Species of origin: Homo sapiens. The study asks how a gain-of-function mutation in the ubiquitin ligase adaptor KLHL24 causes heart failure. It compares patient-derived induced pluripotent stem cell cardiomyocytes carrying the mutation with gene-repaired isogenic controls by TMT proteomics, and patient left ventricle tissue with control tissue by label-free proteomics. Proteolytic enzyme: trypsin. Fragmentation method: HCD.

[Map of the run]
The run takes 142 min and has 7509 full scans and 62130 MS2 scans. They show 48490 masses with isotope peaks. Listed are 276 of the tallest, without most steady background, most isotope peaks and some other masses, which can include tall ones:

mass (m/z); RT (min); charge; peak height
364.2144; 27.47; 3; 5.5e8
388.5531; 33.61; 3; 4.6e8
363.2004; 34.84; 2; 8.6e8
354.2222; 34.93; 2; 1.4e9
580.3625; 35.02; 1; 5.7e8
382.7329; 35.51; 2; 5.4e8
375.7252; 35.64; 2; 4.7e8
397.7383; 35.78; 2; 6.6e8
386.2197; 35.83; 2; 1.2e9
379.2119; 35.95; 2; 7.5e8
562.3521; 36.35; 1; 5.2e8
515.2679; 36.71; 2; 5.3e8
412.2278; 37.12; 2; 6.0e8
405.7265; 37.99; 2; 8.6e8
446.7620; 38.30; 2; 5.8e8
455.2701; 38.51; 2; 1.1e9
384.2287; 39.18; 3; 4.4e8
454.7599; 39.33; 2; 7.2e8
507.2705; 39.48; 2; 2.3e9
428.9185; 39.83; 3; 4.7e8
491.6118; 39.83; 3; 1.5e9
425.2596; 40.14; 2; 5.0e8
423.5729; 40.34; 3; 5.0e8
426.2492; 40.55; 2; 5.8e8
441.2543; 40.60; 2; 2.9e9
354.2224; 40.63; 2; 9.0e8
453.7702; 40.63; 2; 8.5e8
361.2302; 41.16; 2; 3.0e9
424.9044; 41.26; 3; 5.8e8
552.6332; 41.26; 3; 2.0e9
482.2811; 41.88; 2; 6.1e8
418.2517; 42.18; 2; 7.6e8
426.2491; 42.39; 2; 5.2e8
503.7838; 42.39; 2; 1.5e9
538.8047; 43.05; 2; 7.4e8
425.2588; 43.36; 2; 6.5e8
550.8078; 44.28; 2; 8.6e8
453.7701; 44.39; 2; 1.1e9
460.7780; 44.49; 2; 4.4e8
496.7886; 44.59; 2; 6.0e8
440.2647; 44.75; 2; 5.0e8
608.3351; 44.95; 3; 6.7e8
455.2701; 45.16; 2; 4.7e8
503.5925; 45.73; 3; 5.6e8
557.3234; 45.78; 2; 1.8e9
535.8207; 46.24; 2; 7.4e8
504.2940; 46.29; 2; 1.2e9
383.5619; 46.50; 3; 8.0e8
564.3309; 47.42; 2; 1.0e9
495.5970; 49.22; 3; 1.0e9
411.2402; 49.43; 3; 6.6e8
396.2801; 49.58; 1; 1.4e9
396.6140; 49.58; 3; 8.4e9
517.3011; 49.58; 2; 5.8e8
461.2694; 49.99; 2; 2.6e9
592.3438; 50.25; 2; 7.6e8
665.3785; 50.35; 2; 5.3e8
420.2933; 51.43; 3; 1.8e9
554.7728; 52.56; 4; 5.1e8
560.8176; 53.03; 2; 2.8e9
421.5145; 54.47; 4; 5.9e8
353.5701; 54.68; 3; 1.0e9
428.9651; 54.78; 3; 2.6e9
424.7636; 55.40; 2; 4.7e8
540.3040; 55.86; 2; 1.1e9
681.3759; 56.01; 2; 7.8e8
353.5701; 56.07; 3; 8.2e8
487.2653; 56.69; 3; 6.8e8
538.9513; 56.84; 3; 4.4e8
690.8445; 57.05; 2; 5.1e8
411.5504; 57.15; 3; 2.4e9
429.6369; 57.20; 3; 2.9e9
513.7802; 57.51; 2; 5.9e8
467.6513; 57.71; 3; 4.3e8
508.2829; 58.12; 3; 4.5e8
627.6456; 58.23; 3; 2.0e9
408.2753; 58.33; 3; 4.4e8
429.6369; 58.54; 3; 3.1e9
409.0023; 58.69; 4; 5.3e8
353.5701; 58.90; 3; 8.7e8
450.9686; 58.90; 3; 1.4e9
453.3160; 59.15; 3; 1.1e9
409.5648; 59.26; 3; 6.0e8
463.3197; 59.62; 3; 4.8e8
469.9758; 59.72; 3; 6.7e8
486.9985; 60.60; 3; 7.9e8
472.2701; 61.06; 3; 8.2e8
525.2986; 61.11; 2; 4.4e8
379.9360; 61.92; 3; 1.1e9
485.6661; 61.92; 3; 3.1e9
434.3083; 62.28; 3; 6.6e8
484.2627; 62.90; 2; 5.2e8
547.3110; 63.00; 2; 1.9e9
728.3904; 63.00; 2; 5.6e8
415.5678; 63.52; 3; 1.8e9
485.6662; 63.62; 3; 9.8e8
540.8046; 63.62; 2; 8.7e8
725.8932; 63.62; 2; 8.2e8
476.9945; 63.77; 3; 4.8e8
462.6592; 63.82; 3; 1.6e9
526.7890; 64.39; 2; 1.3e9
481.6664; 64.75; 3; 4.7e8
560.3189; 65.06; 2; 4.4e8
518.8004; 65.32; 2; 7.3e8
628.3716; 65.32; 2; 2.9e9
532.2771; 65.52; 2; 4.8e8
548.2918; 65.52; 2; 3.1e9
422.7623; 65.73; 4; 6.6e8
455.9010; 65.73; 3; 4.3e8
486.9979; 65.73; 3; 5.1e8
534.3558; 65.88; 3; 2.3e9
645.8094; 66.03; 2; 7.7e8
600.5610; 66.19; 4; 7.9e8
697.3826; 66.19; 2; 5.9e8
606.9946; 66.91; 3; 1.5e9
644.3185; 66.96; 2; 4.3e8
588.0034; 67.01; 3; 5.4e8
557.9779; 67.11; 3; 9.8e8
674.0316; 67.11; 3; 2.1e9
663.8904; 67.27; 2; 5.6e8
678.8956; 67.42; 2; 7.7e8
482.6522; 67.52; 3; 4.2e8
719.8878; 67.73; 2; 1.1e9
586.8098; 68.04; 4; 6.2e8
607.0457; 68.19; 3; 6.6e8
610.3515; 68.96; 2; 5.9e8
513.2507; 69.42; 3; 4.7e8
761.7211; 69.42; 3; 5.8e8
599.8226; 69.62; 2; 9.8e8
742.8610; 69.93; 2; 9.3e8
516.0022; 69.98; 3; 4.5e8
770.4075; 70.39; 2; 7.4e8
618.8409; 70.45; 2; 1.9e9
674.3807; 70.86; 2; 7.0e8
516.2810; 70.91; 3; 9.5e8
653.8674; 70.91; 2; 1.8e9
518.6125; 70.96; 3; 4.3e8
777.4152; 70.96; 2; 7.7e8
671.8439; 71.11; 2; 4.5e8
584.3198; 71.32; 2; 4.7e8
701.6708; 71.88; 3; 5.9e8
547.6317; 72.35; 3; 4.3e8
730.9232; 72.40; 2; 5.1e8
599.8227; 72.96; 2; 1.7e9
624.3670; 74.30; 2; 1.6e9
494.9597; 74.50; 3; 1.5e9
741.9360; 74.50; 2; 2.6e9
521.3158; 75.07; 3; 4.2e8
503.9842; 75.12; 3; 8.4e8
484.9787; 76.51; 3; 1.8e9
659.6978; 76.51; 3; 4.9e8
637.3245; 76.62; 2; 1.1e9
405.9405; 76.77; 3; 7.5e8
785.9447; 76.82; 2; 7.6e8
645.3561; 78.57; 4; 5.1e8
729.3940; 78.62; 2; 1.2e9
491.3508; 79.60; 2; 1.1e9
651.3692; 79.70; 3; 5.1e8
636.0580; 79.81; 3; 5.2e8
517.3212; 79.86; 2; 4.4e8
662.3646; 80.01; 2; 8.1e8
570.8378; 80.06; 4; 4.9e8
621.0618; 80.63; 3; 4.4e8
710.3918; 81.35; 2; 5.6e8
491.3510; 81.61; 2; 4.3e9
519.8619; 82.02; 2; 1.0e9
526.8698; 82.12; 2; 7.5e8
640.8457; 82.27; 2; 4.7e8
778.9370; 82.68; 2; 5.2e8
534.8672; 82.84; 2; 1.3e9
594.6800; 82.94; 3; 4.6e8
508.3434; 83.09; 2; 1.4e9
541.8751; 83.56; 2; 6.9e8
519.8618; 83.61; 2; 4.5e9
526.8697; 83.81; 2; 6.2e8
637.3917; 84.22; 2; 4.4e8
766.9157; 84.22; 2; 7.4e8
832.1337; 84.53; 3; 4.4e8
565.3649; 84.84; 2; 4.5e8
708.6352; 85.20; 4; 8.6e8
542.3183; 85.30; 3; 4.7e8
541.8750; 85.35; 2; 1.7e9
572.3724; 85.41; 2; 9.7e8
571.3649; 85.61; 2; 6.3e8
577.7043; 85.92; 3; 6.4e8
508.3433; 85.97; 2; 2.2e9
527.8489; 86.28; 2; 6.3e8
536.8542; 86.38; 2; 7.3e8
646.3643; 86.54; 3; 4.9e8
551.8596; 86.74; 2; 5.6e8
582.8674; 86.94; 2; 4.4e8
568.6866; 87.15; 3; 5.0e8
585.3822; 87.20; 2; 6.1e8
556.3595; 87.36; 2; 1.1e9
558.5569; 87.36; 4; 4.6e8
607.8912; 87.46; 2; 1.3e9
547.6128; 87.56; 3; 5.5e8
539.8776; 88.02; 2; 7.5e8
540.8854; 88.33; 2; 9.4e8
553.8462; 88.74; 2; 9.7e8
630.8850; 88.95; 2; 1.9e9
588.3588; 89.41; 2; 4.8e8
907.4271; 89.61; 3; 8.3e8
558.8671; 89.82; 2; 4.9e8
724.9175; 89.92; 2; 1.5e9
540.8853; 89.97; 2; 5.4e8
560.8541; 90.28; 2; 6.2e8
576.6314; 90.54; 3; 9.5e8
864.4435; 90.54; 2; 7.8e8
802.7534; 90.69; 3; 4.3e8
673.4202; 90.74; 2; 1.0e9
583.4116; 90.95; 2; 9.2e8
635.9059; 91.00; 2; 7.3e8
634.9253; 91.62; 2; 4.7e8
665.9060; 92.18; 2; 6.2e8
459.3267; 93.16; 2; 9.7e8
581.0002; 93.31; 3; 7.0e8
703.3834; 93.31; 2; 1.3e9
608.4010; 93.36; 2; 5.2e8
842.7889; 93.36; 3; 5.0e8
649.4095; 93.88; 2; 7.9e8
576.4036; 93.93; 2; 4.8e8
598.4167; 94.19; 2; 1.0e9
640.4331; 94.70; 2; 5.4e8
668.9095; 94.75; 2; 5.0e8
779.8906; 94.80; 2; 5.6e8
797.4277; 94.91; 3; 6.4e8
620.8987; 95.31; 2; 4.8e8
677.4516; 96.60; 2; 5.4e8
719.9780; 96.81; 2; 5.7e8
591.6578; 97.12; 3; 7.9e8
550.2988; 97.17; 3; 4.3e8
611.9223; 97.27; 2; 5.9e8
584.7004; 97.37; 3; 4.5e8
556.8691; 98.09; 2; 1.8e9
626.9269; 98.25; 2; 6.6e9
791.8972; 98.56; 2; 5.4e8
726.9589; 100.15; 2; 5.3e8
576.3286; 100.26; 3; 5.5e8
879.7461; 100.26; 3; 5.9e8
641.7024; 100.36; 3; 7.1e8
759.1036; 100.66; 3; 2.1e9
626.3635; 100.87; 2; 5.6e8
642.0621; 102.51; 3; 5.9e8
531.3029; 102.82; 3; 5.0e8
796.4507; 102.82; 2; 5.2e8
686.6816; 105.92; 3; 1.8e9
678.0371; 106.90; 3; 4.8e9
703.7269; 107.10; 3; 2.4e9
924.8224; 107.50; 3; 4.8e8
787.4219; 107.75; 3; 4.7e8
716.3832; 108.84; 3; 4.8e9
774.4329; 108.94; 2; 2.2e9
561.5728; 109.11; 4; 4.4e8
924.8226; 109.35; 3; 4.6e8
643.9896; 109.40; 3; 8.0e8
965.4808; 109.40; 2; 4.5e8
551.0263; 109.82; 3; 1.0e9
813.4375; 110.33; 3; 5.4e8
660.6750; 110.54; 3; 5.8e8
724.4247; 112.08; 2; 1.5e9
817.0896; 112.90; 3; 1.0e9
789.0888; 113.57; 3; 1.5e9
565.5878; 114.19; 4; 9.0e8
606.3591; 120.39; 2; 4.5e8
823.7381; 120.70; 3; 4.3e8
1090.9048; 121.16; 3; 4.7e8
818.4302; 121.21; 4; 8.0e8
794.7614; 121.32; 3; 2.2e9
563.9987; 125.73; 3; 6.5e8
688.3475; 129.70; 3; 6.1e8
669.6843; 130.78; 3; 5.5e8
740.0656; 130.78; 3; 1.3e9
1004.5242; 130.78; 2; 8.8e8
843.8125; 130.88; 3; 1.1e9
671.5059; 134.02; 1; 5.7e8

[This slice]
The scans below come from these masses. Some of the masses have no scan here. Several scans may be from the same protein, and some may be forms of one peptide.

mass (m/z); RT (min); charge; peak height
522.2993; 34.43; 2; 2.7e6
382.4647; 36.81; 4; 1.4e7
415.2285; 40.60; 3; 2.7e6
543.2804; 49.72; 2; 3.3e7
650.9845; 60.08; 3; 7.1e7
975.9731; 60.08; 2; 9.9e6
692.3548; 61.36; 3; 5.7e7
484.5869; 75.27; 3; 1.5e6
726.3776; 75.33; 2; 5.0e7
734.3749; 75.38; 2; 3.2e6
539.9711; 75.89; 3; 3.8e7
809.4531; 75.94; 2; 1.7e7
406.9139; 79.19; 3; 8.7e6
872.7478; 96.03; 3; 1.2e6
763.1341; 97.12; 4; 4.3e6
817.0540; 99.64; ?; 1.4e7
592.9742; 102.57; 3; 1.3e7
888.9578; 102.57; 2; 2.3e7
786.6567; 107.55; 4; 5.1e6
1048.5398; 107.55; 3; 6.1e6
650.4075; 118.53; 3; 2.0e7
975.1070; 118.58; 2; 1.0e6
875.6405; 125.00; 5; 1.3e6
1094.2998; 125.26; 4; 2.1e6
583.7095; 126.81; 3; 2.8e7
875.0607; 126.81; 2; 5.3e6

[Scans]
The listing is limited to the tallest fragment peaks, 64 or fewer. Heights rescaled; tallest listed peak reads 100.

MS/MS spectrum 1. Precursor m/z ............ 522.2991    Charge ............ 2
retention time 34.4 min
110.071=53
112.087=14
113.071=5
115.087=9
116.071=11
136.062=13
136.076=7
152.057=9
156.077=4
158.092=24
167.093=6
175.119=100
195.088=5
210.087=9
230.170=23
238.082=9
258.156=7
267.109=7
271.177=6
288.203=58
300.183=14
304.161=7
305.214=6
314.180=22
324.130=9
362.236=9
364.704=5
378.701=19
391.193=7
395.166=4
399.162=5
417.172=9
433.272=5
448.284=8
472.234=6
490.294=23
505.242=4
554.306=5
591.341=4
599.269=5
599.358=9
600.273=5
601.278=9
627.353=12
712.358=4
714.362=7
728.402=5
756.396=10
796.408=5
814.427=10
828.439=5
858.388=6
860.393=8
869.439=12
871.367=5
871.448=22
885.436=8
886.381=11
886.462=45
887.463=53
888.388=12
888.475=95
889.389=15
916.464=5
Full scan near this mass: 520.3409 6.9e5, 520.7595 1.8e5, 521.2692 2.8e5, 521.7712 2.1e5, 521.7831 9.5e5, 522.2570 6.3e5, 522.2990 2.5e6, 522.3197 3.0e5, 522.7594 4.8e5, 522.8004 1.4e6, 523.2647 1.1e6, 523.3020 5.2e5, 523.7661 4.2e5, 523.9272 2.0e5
Match: (+304.21)-GAGHEIR
Match probability: 99%
Source protein: CYFIP-related Rac1 interactor B (CYRIB, Q9NUQ9)
Peak labels: 110.071 (Imm-H), 112.087 (Imm-R-17), 158.092 (y1-17), 175.119 (y1), 271.177 (y2-17), 288.203 (y2), 305.214 (tag ion), 314.180 (b4^2+), 324.130 (internal GHE), 362.236 (b1), 378.701 (b5^2+), 395.166 (internal AGHE), 433.272 (b2), 490.294 (b3), 554.306 (y4), 599.358 (a4), 627.353 (b4), 728.402 (a5), 756.396 (b5)

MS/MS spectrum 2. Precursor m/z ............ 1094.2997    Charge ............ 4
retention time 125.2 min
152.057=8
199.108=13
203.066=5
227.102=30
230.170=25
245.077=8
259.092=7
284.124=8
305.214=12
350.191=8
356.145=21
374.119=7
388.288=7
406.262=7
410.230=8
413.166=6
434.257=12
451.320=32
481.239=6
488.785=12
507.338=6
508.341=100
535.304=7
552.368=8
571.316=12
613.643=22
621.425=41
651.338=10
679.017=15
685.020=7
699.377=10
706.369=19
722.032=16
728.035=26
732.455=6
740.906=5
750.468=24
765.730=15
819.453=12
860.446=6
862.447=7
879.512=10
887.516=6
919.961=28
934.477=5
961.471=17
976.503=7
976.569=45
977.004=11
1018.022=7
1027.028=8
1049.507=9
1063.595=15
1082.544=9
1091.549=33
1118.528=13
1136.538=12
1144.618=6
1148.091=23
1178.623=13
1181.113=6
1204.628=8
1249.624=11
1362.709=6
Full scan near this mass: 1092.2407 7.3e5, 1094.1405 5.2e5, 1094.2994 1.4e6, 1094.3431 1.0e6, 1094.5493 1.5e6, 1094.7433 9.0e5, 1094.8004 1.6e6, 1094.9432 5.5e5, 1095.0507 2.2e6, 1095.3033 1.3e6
Match: (+304.21)-EHQFDSK(+304.21)NEDLTELLNGMDEELDSPEELGK(+304.21)
Match probability: 99%
Source protein: Ankyrin-3 (ANK3, Q12955)
Peak labels: 199.108 (internal PE-28), 203.066 (internal DS), 227.102 (internal PE), 245.077 (internal ED), 259.092 (internal EE), 305.214 (tag ion), 350.191 (b3^2+), 356.145 (internal PEE), 374.119 (internal DEE), 406.262 (a1), 434.257 (b1), 451.320 (y1), 481.239 (b5^2+), 488.785 (y6^2+), 508.341 (y2), 571.316 (b2), 613.643 (b10^3+), 621.425 (y3), 651.338 (b11^3+), 685.020 (b12^3+), 699.377 (b3), 728.035 (b13^3+), 732.455 (y4-18), 740.906 (b7^2+), 750.468 (y4), 765.730 (b14^3+), 860.446 (b17^3+), 862.447 (b9^2+), 879.512 (y5), 919.961 (b10^2+), 961.471 (b5), 976.503 (b11^2+), 976.569 (y6), 977.004 (b11^2+ isotope), 1018.022 (b12-18^2+), 1027.028 (b12^2+), 1063.595 (y7), 1082.544 (b13-18^2+), 1091.549 (b13^2+), 1148.091 (b14^2+), 1178.623 (y8), 1204.628 (b15^2+)

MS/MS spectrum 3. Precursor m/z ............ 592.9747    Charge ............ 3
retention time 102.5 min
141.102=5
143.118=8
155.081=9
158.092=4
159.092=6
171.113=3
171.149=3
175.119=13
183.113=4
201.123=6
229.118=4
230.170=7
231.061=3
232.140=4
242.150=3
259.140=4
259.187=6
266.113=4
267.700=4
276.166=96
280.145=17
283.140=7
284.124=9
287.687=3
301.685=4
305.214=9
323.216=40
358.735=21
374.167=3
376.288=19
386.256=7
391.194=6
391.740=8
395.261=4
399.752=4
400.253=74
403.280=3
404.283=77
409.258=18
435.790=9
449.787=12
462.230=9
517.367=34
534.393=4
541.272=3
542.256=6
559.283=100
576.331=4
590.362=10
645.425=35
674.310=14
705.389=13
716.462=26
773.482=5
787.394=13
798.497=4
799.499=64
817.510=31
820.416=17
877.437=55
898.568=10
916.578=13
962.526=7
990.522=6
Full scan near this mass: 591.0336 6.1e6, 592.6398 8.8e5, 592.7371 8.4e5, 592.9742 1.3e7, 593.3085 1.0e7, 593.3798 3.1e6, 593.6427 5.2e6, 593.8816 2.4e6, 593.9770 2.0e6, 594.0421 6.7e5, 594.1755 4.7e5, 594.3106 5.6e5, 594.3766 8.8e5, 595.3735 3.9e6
Match: (+304.21)-VWDDGIIDPADTR
Match probability: 99%
Source protein: Methylcrotonoyl-CoA carboxylase beta chain, mitochondrial (MCCC2, Q9HCC0)
Peak labels: 143.118 (internal GI-28), 158.092 (y1-17), 159.092 (Imm-W), 171.113 (internal GI), 175.119 (y1), 201.123 (internal ID-28), 229.118 (internal ID), 231.061 (internal DD), 259.140 (y2-17), 276.166 (y2), 280.145 (y5^2+), 284.124 (internal DPA), 305.214 (tag ion), 374.167 (y3-17), 376.288 (a1), 391.194 (y3), 404.283 (b1), 462.230 (y4), 541.272 (y5-18), 542.256 (y5-17), 559.283 (y5), 590.362 (b2), 674.310 (y6), 705.389 (b3), 787.394 (y7), 820.416 (b4), 877.437 (b5), 962.526 (a6), 990.522 (b6)

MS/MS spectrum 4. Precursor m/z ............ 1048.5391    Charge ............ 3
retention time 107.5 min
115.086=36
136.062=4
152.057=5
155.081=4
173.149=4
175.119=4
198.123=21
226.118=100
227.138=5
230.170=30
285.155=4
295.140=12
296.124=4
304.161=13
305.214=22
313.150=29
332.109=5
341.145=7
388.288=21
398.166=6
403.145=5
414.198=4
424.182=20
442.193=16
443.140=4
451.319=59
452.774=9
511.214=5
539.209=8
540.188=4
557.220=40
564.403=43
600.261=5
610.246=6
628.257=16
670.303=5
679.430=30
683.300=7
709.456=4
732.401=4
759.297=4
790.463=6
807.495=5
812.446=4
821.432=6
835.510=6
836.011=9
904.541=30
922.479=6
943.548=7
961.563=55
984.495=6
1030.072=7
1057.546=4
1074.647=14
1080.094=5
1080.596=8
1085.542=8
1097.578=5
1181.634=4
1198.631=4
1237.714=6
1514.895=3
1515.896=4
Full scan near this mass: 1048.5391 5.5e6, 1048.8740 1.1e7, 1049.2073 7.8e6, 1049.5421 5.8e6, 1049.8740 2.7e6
Match: (+42.01)-ALPQSEDAMTGDTDK(+304.21)YLGPQDLK(+304.21)
Match probability: 99%
Source protein: a variant or close relative of Ankyrin-3 (ANK3, Q12955)
Peak labels: 227.138 (b2), 295.140 (internal PQS-18), 305.214 (tag ion), 313.150 (internal PQS), 332.109 (internal SED), 341.145 (internal PQD), 398.166 (internal GPQD), 403.145 (internal SEDA), 442.193 (internal PQSE), 451.319 (y1), 452.774 (y5^2+), 557.220 (internal PQSED), 564.403 (y2), 628.257 (internal PQSEDA), 679.430 (y3), 709.456 (internal K(+304.21)YL), 790.463 (y4-17), 807.495 (y4), 812.446 (internal TDK(+304.21)Y), 835.510 (y9^2+), 836.011 (y9^2+ isotope), 904.541 (y5), 943.548 (y11^2+), 961.563 (y6), 1074.647 (y7), 1080.094 (y14^2+), 1080.596 (y14^2+ isotope), 1237.714 (y8)

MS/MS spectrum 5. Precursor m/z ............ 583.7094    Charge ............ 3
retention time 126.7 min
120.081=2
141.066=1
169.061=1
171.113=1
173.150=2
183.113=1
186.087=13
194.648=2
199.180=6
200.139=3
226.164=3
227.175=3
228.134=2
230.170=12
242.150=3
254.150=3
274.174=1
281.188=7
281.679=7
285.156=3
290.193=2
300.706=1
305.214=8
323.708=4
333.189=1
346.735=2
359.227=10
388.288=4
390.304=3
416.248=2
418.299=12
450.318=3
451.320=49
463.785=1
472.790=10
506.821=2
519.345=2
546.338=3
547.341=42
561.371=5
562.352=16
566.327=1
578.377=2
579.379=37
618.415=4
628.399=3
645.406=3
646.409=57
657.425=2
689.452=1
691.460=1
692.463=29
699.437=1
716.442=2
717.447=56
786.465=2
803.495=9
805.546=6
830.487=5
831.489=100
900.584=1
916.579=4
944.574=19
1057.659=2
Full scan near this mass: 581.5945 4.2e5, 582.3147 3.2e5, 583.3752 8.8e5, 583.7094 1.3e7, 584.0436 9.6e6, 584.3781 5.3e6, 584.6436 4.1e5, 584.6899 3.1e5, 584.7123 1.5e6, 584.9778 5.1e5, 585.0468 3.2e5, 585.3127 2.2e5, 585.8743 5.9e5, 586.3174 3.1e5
Match: (+304.21)-LEVANLLLQK(+304.21)
Match probability: 99%
Source protein: Ankyrin-3 (ANK3, Q12955)
Peak labels: 171.113 (internal VA), 186.087 (internal AN), 199.180 (internal LL-28), 200.139 (internal NL-28), 226.164 (y1^2+), 227.175 (internal LL), 228.134 (internal NL), 242.150 (internal LQ), 281.679 (y2-17^2+), 285.156 (internal VAN), 290.193 (y2^2+), 305.214 (tag ion), 346.735 (y3^2+), 390.304 (a1), 418.299 (b1), 451.320 (y1), 519.345 (a2), 547.341 (b2), 561.371 (y2-18), 562.352 (y2-17), 579.379 (y2), 618.415 (a3), 628.399 (b3-18), 646.409 (b3), 689.452 (a4), 692.463 (y3), 699.437 (b4-18), 717.447 (b4), 803.495 (a5), 805.546 (y4), 831.489 (b5), 916.579 (a6), 944.574 (b6), 1057.659 (b7)

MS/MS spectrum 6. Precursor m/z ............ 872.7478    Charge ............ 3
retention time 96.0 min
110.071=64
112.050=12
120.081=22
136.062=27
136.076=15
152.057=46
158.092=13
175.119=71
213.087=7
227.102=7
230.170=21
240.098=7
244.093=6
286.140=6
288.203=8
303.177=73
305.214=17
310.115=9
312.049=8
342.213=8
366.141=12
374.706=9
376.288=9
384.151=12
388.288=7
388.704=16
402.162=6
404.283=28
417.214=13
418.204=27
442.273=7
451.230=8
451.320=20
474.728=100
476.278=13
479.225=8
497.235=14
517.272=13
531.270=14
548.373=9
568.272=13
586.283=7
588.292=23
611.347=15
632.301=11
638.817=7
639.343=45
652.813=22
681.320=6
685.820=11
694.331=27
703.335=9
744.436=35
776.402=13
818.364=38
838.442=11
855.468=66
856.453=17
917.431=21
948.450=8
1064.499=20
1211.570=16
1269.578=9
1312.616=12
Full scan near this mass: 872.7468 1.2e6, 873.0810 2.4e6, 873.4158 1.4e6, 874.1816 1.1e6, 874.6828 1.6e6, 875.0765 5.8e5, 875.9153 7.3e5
Match: (+304.21)-NGYHGDLNETFFVGEVDDGAR
Match probability: 99%
Source protein: Methionine aminopeptidase 1 (METAP1, P53582)
Peak labels: 110.071 (Imm-H), 120.081 (Imm-F), 136.076 (Imm-Y), 158.092 (y1-17), 175.119 (y1), 244.093 (internal NE), 286.140 (internal GDL), 303.177 (y3), 305.214 (tag ion), 310.115 (internal HGD), 388.704 (b4^2+), 417.214 (b5^2+), 418.204 (y4), 474.728 (b6^2+), 476.278 (b2), 531.270 (b7^2+), 588.292 (b8^2+), 611.347 (a3), 632.301 (y6), 639.343 (b3), 652.813 (b9^2+), 694.331 (b10-18^2+), 703.335 (b10^2+), 776.402 (b4), 818.364 (y8), 917.431 (y9), 948.450 (b6), 1064.499 (y10), 1211.570 (y11), 1312.616 (y12)

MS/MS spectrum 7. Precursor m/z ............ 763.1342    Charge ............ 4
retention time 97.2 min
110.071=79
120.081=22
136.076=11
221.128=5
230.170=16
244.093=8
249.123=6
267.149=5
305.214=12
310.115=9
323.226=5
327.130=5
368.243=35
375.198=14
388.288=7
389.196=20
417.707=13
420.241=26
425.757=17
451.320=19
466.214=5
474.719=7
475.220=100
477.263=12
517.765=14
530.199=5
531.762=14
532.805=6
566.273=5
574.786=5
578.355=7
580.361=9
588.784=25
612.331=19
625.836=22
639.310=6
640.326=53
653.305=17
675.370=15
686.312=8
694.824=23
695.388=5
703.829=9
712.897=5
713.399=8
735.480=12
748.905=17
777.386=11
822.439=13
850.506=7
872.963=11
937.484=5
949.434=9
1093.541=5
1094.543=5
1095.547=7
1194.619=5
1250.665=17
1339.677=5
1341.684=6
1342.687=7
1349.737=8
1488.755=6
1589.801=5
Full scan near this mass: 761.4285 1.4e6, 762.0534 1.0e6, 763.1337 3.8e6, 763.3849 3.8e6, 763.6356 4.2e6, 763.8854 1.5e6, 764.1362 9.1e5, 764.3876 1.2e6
Match: (+304.21)-N(+0.98)GYHGDLNETFFVGEVDDGARK(+304.21)
Match probability: 99%
Source protein: Methionine aminopeptidase 1 (METAP1, P53582)
Peak labels: 110.071 (Imm-H), 120.081 (Imm-F), 136.076 (Imm-Y), 221.128 (internal TF-28), 244.093 (internal NE), 249.123 (internal TF), 305.214 (tag ion), 310.115 (internal HGD), 368.243 (y4^2+), 389.196 (b4^2+), 417.707 (b5^2+), 420.241 (b1), 425.757 (y5^2+), 451.320 (y1), 466.214 (b6-18^2+), 475.220 (b6^2+), 477.263 (b2), 531.762 (b7^2+), 532.805 (y7^2+), 588.784 (b8^2+), 612.331 (a3), 625.836 (y9^2+), 640.326 (b3), 653.305 (b9^2+), 675.370 (y10^2+), 694.824 (b10-18^2+), 703.829 (b10^2+), 735.480 (y4), 748.905 (y11^2+), 777.386 (b4), 822.439 (y12^2+), 850.506 (y5), 872.963 (y13^2+), 937.484 (y14^2+), 949.434 (b6), 1250.665 (y9), 1349.737 (y10)

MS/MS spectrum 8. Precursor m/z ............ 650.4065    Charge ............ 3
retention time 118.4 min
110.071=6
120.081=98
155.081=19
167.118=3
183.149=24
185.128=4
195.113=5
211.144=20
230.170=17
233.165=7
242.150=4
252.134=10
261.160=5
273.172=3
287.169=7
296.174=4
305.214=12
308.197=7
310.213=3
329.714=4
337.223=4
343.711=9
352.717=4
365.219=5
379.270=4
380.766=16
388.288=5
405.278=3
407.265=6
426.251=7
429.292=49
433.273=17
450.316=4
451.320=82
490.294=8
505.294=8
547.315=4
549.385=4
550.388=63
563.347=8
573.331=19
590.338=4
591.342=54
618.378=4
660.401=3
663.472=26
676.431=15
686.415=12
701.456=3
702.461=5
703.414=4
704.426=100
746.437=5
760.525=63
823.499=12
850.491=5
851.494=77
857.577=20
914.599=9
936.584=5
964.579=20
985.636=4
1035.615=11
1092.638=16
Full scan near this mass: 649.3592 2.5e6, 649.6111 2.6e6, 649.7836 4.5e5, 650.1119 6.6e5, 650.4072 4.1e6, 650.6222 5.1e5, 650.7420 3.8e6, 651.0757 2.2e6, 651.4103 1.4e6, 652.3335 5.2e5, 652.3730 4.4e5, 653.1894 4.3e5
Match: (+304.21)-QGTIFLAGPPLVK(+304.21)
Match probability: 99%
Source protein: Methylcrotonoyl-CoA carboxylase beta chain, mitochondrial (MCCC2, Q9HCC0)
Peak labels: 120.081 (Imm-F), 155.081 (internal GP), 167.118 (internal PP-28), 183.149 (internal PL-28), 185.128 (internal LA), 195.113 (internal PP), 211.144 (internal PL), 233.165 (internal IF-28), 242.150 (internal LAG), 252.134 (internal GPP), 261.160 (internal IF), 305.214 (tag ion), 308.197 (internal PPL), 310.213 (internal PLV), 365.219 (internal GPPL), 380.766 (y4^2+), 405.278 (a1), 407.265 (internal PPLV), 429.292 (y5^2+), 433.273 (b1), 451.320 (y1), 490.294 (b2), 550.388 (y2), 563.347 (a3), 573.331 (b3-18), 591.342 (b3), 663.472 (y3), 676.431 (a4), 686.415 (b4-18), 704.426 (b4), 760.525 (y4), 823.499 (a5), 851.494 (b5), 857.577 (y5), 914.599 (y6), 936.584 (a6), 964.579 (b6), 985.636 (y7), 1035.615 (b7), 1092.638 (b8)

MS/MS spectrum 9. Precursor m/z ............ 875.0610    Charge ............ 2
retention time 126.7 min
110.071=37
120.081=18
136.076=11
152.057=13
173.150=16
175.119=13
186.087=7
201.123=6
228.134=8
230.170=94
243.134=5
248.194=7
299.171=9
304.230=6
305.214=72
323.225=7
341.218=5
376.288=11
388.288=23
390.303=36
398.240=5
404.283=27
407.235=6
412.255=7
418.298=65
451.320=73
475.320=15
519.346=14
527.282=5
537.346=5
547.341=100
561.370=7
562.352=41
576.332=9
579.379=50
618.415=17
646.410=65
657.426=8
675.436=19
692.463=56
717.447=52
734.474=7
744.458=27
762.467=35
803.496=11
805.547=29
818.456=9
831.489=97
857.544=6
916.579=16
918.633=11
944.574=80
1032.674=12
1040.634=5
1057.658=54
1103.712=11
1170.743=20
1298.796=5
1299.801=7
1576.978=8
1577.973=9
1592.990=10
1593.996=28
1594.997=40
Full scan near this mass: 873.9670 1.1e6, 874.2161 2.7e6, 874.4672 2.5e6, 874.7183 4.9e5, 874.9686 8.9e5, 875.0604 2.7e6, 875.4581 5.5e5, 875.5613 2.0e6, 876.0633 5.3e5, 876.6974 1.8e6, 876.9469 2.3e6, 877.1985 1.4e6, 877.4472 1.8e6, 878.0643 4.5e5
The same neutral mass as scan 5, at another charge and at about the same time. Shared peaks include scan 5's b4, b5, b6, b7, y1, y2, y3 and y4.
Match: (+304.21)-LEVANLLLQK(+304.21)
Match probability: 99%
Source protein: Ankyrin-3 (ANK3, Q12955)
Peak labels: 186.087 (internal AN), 228.134 (internal NL), 299.171 (internal ANL), 305.214 (tag ion), 341.218 (internal NLL), 390.303 (a1), 398.240 (internal VANL), 412.255 (internal ANLL), 418.298 (b1), 451.320 (y1), 519.346 (a2), 547.341 (b2), 561.370 (y2-18), 562.352 (y2-17), 579.379 (y2), 618.415 (a3), 646.410 (b3), 675.436 (y3-17), 692.463 (y3), 717.447 (b4), 803.496 (a5), 805.547 (y4), 831.489 (b5), 916.579 (a6), 918.633 (y5), 944.574 (b6), 1032.674 (y6), 1040.634 (b7-17), 1057.658 (b7), 1103.712 (y7), 1170.743 (b8), 1298.796 (b9), 1299.801 (b9 isotope)

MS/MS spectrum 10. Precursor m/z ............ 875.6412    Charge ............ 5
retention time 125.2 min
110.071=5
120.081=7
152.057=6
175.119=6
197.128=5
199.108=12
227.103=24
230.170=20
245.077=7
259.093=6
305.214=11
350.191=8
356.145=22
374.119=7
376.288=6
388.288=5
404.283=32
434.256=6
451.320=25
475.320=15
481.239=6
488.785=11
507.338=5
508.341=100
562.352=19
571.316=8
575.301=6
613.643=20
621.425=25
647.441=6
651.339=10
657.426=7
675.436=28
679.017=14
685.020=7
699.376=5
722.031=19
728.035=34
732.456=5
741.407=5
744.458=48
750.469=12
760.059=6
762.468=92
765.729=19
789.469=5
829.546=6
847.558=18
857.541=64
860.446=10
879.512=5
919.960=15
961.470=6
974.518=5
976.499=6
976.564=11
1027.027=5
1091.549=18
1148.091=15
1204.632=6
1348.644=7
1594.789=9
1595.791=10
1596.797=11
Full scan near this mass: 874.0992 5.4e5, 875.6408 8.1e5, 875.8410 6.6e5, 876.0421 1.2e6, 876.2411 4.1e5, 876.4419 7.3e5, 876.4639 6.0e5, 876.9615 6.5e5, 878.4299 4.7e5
The same neutral mass as scan 2, at another charge and at about the same time. Recurring here: that scan's b17^3+, y1, y2, y3, y4, y5, y6 and y6^2+.
Match: (+304.21)-EHQFDSK(+304.21)NEDLTELLNGMDEELDSPEELGK(+304.21)
Match probability: 99%
Source protein: Ankyrin-3 (ANK3, Q12955)
Peak labels: 110.071 (Imm-H), 120.081 (Imm-F), 199.108 (internal PE-28), 227.103 (internal PE), 245.077 (internal ED), 259.093 (internal EE), 305.214 (tag ion), 350.191 (b3^2+), 356.145 (internal PEE), 374.119 (internal DEE), 434.256 (b1), 451.320 (y1), 481.239 (b5^2+), 488.785 (y6^2+), 508.341 (y2), 571.316 (b2), 575.301 (b9^3+), 613.643 (b10^3+), 621.425 (y3), 651.339 (b11^3+), 685.020 (b12^3+), 699.376 (b3), 728.035 (b13^3+), 732.456 (y4-18), 750.469 (y4), 765.729 (b14^3+), 860.446 (b17^3+), 879.512 (y5), 919.960 (b10^2+), 961.470 (b5), 976.499 (b11^2+), 976.564 (y6), 1027.027 (b12^2+), 1091.549 (b13^2+), 1148.091 (b14^2+), 1204.632 (b15^2+)

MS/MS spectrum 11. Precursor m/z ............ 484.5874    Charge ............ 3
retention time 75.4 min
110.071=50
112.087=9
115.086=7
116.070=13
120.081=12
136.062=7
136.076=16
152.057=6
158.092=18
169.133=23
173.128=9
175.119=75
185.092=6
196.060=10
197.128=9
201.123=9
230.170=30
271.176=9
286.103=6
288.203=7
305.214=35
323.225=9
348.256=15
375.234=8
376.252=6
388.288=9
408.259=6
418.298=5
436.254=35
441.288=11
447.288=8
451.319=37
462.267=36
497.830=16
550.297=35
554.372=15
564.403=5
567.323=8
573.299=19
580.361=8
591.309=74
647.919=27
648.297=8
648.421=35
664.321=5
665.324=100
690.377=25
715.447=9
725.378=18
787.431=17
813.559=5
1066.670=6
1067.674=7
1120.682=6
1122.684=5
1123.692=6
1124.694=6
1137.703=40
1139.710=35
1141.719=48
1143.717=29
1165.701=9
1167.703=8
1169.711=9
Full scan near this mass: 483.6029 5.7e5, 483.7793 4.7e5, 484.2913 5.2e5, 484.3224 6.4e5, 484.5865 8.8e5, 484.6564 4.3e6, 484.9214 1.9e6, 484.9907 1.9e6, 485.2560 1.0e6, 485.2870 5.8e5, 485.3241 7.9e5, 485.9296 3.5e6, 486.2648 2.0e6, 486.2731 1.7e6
Match: (+304.21)-MNDPVESSLR
Match probability: 99%
Source protein: Ankyrin-3 (ANK3, Q12955)
Peak labels: 112.087 (Imm-R-17), 158.092 (y1-17), 175.119 (y1), 271.176 (y2-17), 288.203 (y2), 305.214 (tag ion), 375.234 (y3), 408.259 (a1), 436.254 (b1), 462.267 (y4), 550.297 (b2), 573.299 (y5-18), 591.309 (y5), 648.297 (b3-17), 665.324 (b3), 690.377 (y6), 787.431 (y7)

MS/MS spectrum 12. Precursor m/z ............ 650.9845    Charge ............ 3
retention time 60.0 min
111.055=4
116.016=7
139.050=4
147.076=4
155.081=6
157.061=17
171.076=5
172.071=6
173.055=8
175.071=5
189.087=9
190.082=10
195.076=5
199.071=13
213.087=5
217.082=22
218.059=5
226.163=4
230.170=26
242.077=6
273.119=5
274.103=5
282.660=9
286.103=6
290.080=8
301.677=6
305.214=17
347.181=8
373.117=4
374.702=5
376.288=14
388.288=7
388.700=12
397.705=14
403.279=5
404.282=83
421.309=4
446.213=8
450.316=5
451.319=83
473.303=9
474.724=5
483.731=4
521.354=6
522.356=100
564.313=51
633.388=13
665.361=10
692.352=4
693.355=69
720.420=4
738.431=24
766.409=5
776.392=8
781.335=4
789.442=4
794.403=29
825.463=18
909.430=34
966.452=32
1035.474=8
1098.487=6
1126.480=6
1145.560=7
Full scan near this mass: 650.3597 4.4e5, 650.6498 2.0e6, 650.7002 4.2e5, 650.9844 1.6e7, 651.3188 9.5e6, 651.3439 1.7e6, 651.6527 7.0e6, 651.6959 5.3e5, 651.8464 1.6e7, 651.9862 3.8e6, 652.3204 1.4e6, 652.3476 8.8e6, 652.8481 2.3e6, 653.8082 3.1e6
Match: (+304.21)-VC(+57.02)ETDGC(+57.02)SSEAK(+304.21)
Match probability: 99%
Source protein: Methionine aminopeptidase 1 (METAP1, P53582)
Peak labels: 147.076 (internal SS-28), 157.061 (internal SS-18), 173.055 (internal DG), 175.071 (internal SS), 189.087 (internal TD-28), 199.071 (internal TD-18), 217.082 (internal TD), 218.059 (internal GC(+57.02)), 226.163 (y1^2+), 274.103 (internal TDG), 290.080 (internal C(+57.02)E), 305.214 (tag ion), 376.288 (a1), 404.282 (b1), 451.319 (y1), 522.356 (y2), 564.313 (b2), 633.388 (y3-18), 665.361 (a3), 693.355 (b3), 720.420 (y4-18), 738.431 (y4), 766.409 (a4), 776.392 (b4-18), 794.403 (b4), 825.463 (y5), 909.430 (b5), 966.452 (b6), 1098.487 (a7), 1126.480 (b7)

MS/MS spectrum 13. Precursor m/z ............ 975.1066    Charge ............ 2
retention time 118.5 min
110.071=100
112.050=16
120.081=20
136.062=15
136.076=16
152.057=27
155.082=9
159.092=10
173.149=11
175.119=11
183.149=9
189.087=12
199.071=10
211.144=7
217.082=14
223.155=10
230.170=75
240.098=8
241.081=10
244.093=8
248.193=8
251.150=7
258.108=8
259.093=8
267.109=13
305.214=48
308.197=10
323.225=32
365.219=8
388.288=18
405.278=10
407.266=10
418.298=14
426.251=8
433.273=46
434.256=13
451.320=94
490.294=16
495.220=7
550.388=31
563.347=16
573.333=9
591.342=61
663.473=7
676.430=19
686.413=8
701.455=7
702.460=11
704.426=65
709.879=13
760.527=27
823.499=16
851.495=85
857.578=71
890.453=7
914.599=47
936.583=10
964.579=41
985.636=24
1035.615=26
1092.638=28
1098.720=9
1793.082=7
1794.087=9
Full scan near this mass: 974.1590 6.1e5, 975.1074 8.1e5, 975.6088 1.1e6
The same neutral mass as scan 8, at another charge and at about the same time. Recurring here: scan 8's b8, y1, y2, y3, y4, y5, y6 and y7.
Match: (+304.21)-QGTIFLAGPPLVK(+304.21)
Match probability: 99%
Source protein: Methylcrotonoyl-CoA carboxylase beta chain, mitochondrial (MCCC2, Q9HCC0)
Peak labels: 120.081 (Imm-F), 155.082 (internal GP), 183.149 (internal PL-28), 211.144 (internal PL), 305.214 (tag ion), 308.197 (internal PPL), 365.219 (internal GPPL), 405.278 (a1), 407.266 (internal PPLV), 433.273 (b1), 451.320 (y1), 490.294 (b2), 550.388 (y2), 563.347 (a3), 573.333 (b3-18), 591.342 (b3), 663.473 (y3), 676.430 (a4), 686.413 (b4-18), 704.426 (b4), 760.527 (y4), 823.499 (a5), 851.495 (b5), 857.578 (y5), 914.599 (y6), 936.583 (a6), 964.579 (b6), 985.636 (y7), 1035.615 (b7), 1092.638 (b8), 1098.720 (y8)

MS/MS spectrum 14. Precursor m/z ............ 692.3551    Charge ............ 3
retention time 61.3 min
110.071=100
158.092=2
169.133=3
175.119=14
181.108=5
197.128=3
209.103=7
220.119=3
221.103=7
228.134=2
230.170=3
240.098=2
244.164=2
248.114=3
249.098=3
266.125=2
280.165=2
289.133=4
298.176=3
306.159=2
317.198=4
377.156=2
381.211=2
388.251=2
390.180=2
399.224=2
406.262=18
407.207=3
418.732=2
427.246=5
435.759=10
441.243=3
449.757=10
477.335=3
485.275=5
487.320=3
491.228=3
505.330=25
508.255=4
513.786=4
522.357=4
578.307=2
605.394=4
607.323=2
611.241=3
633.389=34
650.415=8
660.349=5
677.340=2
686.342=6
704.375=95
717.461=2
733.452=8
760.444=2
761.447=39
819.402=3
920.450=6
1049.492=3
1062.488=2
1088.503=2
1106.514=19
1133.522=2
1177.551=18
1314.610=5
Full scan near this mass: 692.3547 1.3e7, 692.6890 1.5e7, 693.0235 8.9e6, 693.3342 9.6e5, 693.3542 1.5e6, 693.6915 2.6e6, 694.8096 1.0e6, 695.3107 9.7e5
Match: (+304.21)-TVQQHAGETDPVTTMR
Match probability: 99%
Source protein: Hydroxyacylglutathione hydrolase, mitochondrial (HAGH, Q16775)
Peak labels: 110.071 (Imm-H), 158.092 (y1-17), 169.133 (internal PV-28), 175.119 (y1), 181.108 (internal HA-28), 197.128 (internal PV), 209.103 (internal HA), 228.134 (internal VQ), 266.125 (internal QH), 280.165 (internal PVT-18), 289.133 (y2-17), 298.176 (internal PVT), 306.159 (y2), 390.180 (y3-17), 399.224 (internal PVTT), 406.262 (b1), 407.207 (y3), 441.243 (b5-17^2+), 449.757 (b5^2+), 477.335 (a2), 485.275 (b6^2+), 487.320 (b2-18), 491.228 (y4-17), 505.330 (b2), 508.255 (y4), 513.786 (b7^2+), 578.307 (b8^2+), 605.394 (a3), 607.323 (y5), 633.389 (b3), 677.340 (b10-18^2+), 686.342 (b10^2+), 704.375 (y6), 733.452 (a4), 761.447 (b4), 819.402 (y7), 920.450 (y8), 1049.492 (y9), 1088.503 (y10-18), 1106.514 (y10), 1177.551 (y11), 1314.610 (y12)

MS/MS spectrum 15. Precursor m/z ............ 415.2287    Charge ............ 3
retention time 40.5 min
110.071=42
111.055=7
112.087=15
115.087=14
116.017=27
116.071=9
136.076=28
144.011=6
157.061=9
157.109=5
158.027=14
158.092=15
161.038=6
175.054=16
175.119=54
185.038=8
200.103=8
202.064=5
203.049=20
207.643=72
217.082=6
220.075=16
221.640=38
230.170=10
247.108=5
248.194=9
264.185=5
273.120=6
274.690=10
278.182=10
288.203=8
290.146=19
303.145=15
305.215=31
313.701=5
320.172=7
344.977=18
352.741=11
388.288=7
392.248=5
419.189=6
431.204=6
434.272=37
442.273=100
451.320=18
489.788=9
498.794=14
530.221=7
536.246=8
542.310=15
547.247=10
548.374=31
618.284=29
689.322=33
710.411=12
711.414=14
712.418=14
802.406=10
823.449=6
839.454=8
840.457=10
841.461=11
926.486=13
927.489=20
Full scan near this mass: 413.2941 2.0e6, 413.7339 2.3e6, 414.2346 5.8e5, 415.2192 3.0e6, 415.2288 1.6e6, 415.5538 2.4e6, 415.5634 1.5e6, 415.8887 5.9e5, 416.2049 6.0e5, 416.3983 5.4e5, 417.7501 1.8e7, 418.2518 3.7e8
Match: (+304.21)-HLAAQEDR
Match probability: 99%
Source protein: Ankyrin-3 (ANK3, Q12955)
Peak labels: 110.071 (Imm-H), 112.087 (Imm-R-17), 157.109 (y1-18), 158.092 (y1-17), 175.119 (y1), 221.640 (b1^2+), 273.120 (y2-17), 278.182 (b2^2+), 290.146 (y2), 305.215 (tag ion), 313.701 (b3^2+), 419.189 (y3), 442.273 (b1), 530.221 (y4-17), 547.247 (y4), 618.284 (y5), 689.322 (y6), 802.406 (y7)

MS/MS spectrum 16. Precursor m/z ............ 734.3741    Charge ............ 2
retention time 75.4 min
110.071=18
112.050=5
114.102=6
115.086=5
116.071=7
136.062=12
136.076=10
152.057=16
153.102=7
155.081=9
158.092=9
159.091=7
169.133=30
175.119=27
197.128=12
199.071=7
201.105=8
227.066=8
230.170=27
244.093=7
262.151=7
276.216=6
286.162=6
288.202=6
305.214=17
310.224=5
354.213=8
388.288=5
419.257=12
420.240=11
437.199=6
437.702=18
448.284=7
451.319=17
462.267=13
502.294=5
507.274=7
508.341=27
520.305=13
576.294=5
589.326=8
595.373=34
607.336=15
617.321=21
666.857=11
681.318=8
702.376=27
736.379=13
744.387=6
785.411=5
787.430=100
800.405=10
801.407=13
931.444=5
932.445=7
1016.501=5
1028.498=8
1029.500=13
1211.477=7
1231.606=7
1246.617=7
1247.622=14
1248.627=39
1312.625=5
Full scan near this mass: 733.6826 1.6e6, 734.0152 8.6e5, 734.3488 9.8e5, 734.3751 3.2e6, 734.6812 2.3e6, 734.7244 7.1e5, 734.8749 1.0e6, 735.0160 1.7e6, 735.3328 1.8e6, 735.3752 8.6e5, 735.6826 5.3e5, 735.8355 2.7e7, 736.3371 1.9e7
Compared with scan 11, this peptide measures about 15.99 Da heavier. The peaks in common include scan 11's y1, y2, y4 and y7. Moved by the same mass: scan 11's b3 to 681.318.
Match: (+304.21)-M(+15.99)NDPVESSLR
Match probability: 98%
Source protein: Ankyrin-3 (ANK3, Q12955)
Peak labels: 158.092 (y1-17), 175.119 (y1), 288.202 (y2), 305.214 (tag ion), 462.267 (y4), 502.294 (b2-64), 617.321 (b3-64), 681.318 (b3), 702.376 (prec-64^2+), 787.430 (y7), 1016.501 (y9)

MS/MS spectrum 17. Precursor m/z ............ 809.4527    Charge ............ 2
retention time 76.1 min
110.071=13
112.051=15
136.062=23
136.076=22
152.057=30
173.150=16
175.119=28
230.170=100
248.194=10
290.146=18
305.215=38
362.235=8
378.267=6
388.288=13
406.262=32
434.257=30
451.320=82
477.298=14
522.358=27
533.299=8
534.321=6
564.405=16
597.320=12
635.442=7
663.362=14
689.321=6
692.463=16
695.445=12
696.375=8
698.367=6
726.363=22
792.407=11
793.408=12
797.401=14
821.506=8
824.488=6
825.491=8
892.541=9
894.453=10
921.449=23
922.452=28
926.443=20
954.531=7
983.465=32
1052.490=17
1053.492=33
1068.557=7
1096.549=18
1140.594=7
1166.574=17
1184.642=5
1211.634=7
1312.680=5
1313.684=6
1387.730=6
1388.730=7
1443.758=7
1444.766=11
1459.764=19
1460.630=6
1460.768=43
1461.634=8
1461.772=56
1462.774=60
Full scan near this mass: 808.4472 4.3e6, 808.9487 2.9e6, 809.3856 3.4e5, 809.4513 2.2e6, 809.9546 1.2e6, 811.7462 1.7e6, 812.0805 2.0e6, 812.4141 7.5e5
Match: (+304.21)-EYEAEGIAK(+304.21)
Match probability: 99%
Source protein: Methylcrotonoyl-CoA carboxylase beta chain, mitochondrial (MCCC2, Q9HCC0)
Peak labels: 136.076 (Imm-Y), 305.215 (tag ion), 406.262 (a1), 434.257 (b1), 451.320 (y1), 522.358 (y2), 597.320 (b2), 635.442 (y3), 692.463 (y4), 698.367 (a3), 726.363 (b3), 797.401 (b4), 821.506 (y5), 892.541 (y6), 926.443 (b5), 983.465 (b6), 1068.557 (a7), 1096.549 (b7), 1184.642 (y8)
Another precursor seems to contribute: (+304.21)-TAGEEEMIK(+304.21)/2 at m/z 808.45, with 477.298 (b2), 534.321 (b3), 564.405 (y2), 663.362 (b4), 695.445 (y3), 792.407 (b5), 824.488 (y4), 921.449 (b6), 1052.490 (b7)

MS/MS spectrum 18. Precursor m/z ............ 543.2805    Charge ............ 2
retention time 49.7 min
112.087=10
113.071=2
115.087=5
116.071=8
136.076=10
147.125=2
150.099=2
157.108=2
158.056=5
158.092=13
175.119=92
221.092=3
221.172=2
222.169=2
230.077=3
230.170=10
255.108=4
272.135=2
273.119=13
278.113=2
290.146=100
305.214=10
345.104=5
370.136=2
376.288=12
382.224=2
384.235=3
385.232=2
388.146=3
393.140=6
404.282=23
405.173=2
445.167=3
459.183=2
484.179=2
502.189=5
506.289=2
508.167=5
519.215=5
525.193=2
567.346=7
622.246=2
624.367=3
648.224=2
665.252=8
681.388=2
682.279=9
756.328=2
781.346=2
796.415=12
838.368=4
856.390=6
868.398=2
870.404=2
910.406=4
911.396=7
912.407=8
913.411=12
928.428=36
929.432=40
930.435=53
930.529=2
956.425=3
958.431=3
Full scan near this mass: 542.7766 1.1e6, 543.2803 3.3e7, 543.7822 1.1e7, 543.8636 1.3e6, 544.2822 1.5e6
Match: (+304.21)-VYGGDDR
Match probability: 99%
Source protein: Hydroxyacylglutathione hydrolase, mitochondrial (HAGH, Q16775)
Peak labels: 112.087 (Imm-R-17), 136.076 (Imm-Y), 157.108 (y1-18), 158.092 (y1-17), 175.119 (y1), 221.092 (internal YG), 230.077 (internal GGD), 272.135 (y2-18), 273.119 (y2-17), 278.113 (internal YGG), 290.146 (y2), 305.214 (tag ion), 345.104 (internal GGDD), 376.288 (a1), 388.146 (y3-17), 393.140 (internal YGGD), 404.282 (b1), 405.173 (y3), 445.167 (y4-17), 502.189 (y5-17), 519.215 (y5), 567.346 (b2), 624.367 (b3), 665.252 (y6-17), 681.388 (b4), 682.279 (y6), 796.415 (b5)

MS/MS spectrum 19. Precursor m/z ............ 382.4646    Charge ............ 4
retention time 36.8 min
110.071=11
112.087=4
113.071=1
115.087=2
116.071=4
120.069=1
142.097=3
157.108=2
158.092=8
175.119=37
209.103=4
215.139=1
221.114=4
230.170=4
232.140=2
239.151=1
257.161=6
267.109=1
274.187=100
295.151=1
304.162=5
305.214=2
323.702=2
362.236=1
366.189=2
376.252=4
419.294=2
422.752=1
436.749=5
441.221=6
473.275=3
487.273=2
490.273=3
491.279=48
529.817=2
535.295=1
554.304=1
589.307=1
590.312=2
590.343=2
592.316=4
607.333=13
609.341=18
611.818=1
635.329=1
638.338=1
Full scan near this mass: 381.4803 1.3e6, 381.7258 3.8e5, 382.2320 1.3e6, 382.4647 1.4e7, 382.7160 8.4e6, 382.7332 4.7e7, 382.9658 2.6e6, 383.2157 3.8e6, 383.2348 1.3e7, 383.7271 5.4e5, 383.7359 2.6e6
Match: (+304.21)-GQRPETLHER
Match probability: 99%
Source protein: Sigma intracellular receptor 2 (TMEM97, Q5BJF2)
Peak labels: 110.071 (Imm-H), 112.087 (Imm-R-17), 157.108 (y1-18), 158.092 (y1-17), 175.119 (y1), 221.114 (y3^2+), 304.162 (y2), 305.214 (tag ion), 323.702 (b3^2+), 362.236 (b1), 436.749 (b5^2+), 441.221 (y3), 487.273 (b6^2+), 554.304 (y4)

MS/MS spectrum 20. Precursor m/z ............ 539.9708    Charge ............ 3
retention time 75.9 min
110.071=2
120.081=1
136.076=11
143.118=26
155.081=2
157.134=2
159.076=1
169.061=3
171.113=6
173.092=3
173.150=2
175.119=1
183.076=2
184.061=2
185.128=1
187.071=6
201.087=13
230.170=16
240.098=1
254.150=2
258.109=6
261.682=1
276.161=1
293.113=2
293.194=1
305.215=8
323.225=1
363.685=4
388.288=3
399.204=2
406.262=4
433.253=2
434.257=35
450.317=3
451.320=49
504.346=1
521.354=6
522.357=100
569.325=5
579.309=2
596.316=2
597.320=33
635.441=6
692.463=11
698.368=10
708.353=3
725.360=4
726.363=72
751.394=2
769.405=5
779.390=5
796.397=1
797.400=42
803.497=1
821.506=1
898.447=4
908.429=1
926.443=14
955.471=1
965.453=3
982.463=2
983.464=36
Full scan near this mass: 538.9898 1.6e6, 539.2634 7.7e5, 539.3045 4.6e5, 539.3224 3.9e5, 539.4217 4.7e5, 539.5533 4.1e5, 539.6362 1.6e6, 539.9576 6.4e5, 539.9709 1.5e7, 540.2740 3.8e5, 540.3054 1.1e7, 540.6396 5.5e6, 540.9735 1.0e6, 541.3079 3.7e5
Same neutral mass as scan 17, at another charge and at about the same time. The peaks in common include that scan's b4, b5, b6, y1, y2, y3, y4 and y5.
Match: (+304.21)-EYEAEGIAK(+304.21)
Match probability: 99%
Source protein: Methylcrotonoyl-CoA carboxylase beta chain, mitochondrial (MCCC2, Q9HCC0)
Peak labels: 136.076 (Imm-Y), 143.118 (internal GI-28), 157.134 (internal IA-28), 159.076 (internal EG-28), 169.061 (internal EG-18), 171.113 (internal GI), 173.092 (internal EA-28), 183.076 (internal EA-18), 185.128 (internal IA), 187.071 (internal EG), 201.087 (internal EA), 240.098 (internal AEG-18), 258.109 (internal AEG), 261.682 (y2^2+), 293.113 (internal YE), 305.215 (tag ion), 406.262 (a1), 434.257 (b1), 451.320 (y1), 504.346 (y2-18), 522.357 (y2), 569.325 (a2), 579.309 (b2-18), 597.320 (b2), 635.441 (y3), 692.463 (y4), 698.368 (a3), 708.353 (b3-18), 726.363 (b3), 769.405 (a4), 779.390 (b4-18), 797.400 (b4), 803.497 (y5-18), 821.506 (y5), 898.447 (a5), 908.429 (b5-18), 926.443 (b5), 955.471 (a6), 965.453 (b6-18), 983.464 (b6)

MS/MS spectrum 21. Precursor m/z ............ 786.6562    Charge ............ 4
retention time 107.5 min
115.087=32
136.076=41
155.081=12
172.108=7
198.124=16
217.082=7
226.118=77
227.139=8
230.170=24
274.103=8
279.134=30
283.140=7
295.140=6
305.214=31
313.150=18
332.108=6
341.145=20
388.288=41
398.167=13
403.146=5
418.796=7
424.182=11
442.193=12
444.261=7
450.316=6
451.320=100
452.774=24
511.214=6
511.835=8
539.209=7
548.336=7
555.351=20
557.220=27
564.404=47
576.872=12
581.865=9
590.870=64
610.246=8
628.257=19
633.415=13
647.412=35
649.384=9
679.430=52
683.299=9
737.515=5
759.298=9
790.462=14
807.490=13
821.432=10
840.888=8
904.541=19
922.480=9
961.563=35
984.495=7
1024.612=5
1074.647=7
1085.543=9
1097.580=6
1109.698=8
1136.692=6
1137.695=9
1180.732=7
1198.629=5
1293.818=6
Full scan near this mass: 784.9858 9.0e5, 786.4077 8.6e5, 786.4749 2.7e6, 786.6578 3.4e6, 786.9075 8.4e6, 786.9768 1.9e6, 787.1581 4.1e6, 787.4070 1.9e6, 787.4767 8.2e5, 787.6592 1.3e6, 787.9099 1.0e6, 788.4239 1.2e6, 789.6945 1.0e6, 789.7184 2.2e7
Same neutral mass as scan 4, in a different charge state and at about the same time. Recurring here: scan 4's y1, y2, y3, y4, y5, y5^2+, y6 and y7.
Match: (+42.01)-ALPQSEDAMTGDTDK(+304.21)YLGPQDLK(+304.21)
Match probability: 90%
Source protein: a variant or close relative of Ankyrin-3 (ANK3, Q12955)
Peak labels: 136.076 (Imm-Y), 227.139 (b2), 274.103 (internal TGD), 283.140 (internal GPQ), 295.140 (internal PQS-18), 305.214 (tag ion), 313.150 (internal PQS), 332.108 (internal SED), 341.145 (internal PQD), 398.167 (internal GPQD), 403.146 (internal SEDA), 442.193 (internal PQSE), 444.261 (y5-17^2+), 451.320 (y1), 452.774 (y5^2+), 557.220 (internal PQSED), 564.404 (y2), 628.257 (internal PQSEDA), 649.384 (internal TDK(+304.21)), 679.430 (y3), 790.462 (y4-17), 807.490 (y4), 904.541 (y5), 961.563 (y6), 1074.647 (y7)

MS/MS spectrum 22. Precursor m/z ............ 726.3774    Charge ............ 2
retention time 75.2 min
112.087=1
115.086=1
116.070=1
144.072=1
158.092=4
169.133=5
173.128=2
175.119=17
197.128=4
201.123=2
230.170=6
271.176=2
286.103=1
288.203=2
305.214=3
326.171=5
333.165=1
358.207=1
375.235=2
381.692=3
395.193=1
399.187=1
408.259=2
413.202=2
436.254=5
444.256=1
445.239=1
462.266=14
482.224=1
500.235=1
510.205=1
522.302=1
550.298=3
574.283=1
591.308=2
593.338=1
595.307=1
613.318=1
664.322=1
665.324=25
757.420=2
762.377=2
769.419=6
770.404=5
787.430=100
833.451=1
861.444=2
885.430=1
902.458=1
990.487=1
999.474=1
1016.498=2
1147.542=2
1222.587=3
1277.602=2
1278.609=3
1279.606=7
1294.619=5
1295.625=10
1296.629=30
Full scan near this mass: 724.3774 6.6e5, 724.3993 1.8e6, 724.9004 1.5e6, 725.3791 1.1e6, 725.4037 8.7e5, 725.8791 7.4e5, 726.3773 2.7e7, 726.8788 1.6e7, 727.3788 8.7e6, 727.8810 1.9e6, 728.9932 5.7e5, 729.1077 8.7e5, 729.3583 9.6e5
Same neutral mass as scan 11, in a different charge state and at about the same time. The peaks in common include scan 11's b2, b3, y1, y2, y3, y4, y5 and y7.
Match: (+304.21)-MNDPVESSLR
Match probability: 99%
Source protein: Ankyrin-3 (ANK3, Q12955)
Peak labels: 112.087 (Imm-R-17), 158.092 (y1-17), 169.133 (internal PV-28), 173.128 (internal SL-28), 175.119 (y1), 197.128 (internal PV), 201.123 (internal SL), 271.176 (y2-17), 288.203 (y2), 305.214 (tag ion), 326.171 (internal PVE), 358.207 (y3-17), 375.235 (y3), 408.259 (a1), 413.202 (internal PVES), 436.254 (b1), 444.256 (y4-18), 445.239 (y4-17), 462.266 (y4), 500.235 (y9-17^2+), 522.302 (a2), 550.298 (b2), 574.283 (y5-17), 591.308 (y5), 613.318 (internal PVESSL), 665.324 (b3), 762.377 (b4), 769.419 (y7-18), 770.404 (y7-17), 787.430 (y7), 833.451 (a5), 861.444 (b5), 885.430 (y8-17), 902.458 (y8), 990.487 (b6), 999.474 (y9-17), 1016.498 (y9)

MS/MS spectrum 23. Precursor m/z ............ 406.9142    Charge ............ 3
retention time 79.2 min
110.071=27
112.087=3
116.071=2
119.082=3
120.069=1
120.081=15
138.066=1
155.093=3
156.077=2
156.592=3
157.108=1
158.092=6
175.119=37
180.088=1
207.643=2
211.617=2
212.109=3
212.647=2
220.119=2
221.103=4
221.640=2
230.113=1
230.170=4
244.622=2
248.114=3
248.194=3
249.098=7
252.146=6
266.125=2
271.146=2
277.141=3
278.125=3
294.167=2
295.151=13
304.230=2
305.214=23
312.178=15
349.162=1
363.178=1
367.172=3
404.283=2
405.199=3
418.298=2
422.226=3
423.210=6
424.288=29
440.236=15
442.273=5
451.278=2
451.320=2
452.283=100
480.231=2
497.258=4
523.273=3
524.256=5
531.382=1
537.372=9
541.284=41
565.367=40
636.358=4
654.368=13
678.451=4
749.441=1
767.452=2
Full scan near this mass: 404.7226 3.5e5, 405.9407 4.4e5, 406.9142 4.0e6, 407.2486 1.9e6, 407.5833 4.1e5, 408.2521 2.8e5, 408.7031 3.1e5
Match: (+304.21)-FLLTQHR
Match probability: 99%
Source protein: Solute carrier family 2, facilitated glucose transporter member 8 (SLC2A8, Q9NY64)
Peak labels: 110.071 (Imm-H), 112.087 (Imm-R-17), 120.081 (Imm-F), 156.592 (y2^2+), 157.108 (y1-18), 158.092 (y1-17), 175.119 (y1), 212.109 (y3-17^2+), 230.113 (internal TQ), 266.125 (internal QH), 271.146 (y4^2+), 294.167 (y2-18), 295.151 (y2-17), 305.214 (tag ion), 312.178 (y2), 349.162 (internal TQH-18), 367.172 (internal TQH), 422.226 (y3-18), 423.210 (y3-17), 424.288 (a1), 440.236 (y3), 452.283 (b1), 523.273 (y4-18), 524.256 (y4-17), 537.372 (a2), 541.284 (y4), 565.367 (b2), 636.358 (y5-18), 654.368 (y5), 678.451 (b3), 749.441 (y6-18), 767.452 (y6)

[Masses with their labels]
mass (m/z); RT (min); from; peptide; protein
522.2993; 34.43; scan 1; (+304.21)-GAGHEIR; CYRIB
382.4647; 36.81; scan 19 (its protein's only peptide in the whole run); (+304.21)-GQRPETLHER; TMEM97 (rests on one peptide)
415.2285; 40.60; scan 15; (+304.21)-HLAAQEDR; ANK3
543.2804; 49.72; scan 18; (+304.21)-VYGGDDR; HAGH
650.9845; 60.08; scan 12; (+304.21)-VC(+57.02)ETDGC(+57.02)SSEAK(+304.21); METAP1
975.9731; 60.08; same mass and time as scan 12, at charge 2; (+304.21)-VC(+57.02)ETDGC(+57.02)SSEAK(+304.21); METAP1
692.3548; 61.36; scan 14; (+304.21)-TVQQHAGETDPVTTMR; HAGH
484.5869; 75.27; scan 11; (+304.21)-MNDPVESSLR; ANK3
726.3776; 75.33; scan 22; (+304.21)-MNDPVESSLR; ANK3
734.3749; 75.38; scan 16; (+304.21)-M(+15.99)NDPVESSLR; ANK3
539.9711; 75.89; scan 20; (+304.21)-EYEAEGIAK(+304.21); MCCC2
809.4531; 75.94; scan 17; (+304.21)-EYEAEGIAK(+304.21); MCCC2
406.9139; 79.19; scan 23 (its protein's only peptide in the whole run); (+304.21)-FLLTQHR; SLC2A8 (rests on one peptide)
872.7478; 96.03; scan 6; (+304.21)-NGYHGDLNETFFVGEVDDGAR; METAP1
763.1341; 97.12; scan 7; (+304.21)-N(+0.98)GYHGDLNETFFVGEVDDGARK(+304.21); METAP1
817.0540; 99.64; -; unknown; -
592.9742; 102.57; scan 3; (+304.21)-VWDDGIIDPADTR; MCCC2
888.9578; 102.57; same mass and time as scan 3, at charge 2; (+304.21)-VWDDGIIDPADTR; MCCC2
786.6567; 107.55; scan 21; (+42.01)-ALPQSEDAMTGDTDK(+304.21)YLGPQDLK(+304.21); a variant or close relative of ANK3
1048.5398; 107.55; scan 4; (+42.01)-ALPQSEDAMTGDTDK(+304.21)YLGPQDLK(+304.21); a variant or close relative of ANK3
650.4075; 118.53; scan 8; (+304.21)-QGTIFLAGPPLVK(+304.21); MCCC2
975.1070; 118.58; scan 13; (+304.21)-QGTIFLAGPPLVK(+304.21); MCCC2
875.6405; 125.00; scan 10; (+304.21)-EHQFDSK(+304.21)NEDLTELLNGMDEELDSPEELGK(+304.21); ANK3
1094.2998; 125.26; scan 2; (+304.21)-EHQFDSK(+304.21)NEDLTELLNGMDEELDSPEELGK(+304.21); ANK3
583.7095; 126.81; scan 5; (+304.21)-LEVANLLLQK(+304.21); ANK3
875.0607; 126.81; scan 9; (+304.21)-LEVANLLLQK(+304.21); ANK3

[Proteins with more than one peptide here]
- Scans 2, 4, 5, 9, 10, 11, 15, 16, 21 and 22: 5 peptides of Ankyrin-3 (ANK3, Q12955) or of its close relatives.
- Scans 3, 8, 13, 17 and 20: 3 peptides of Methylcrotonoyl-CoA carboxylase beta chain, mitochondrial (MCCC2, Q9HCC0). These scans cover residues 236-248, 412-420 and 526-538 of its 563 residues.
- Scans 6, 7 and 12: 3 peptides of Methionine aminopeptidase 1 (METAP1, P53582). These scans cover residues 8-19 and 226-247 of its 386 residues.
- Scans 14 and 18: 2 peptides of Hydroxyacylglutathione hydrolase, mitochondrial (HAGH, Q16775). These scans cover residues 123-129 and 279-294 of its 308 residues.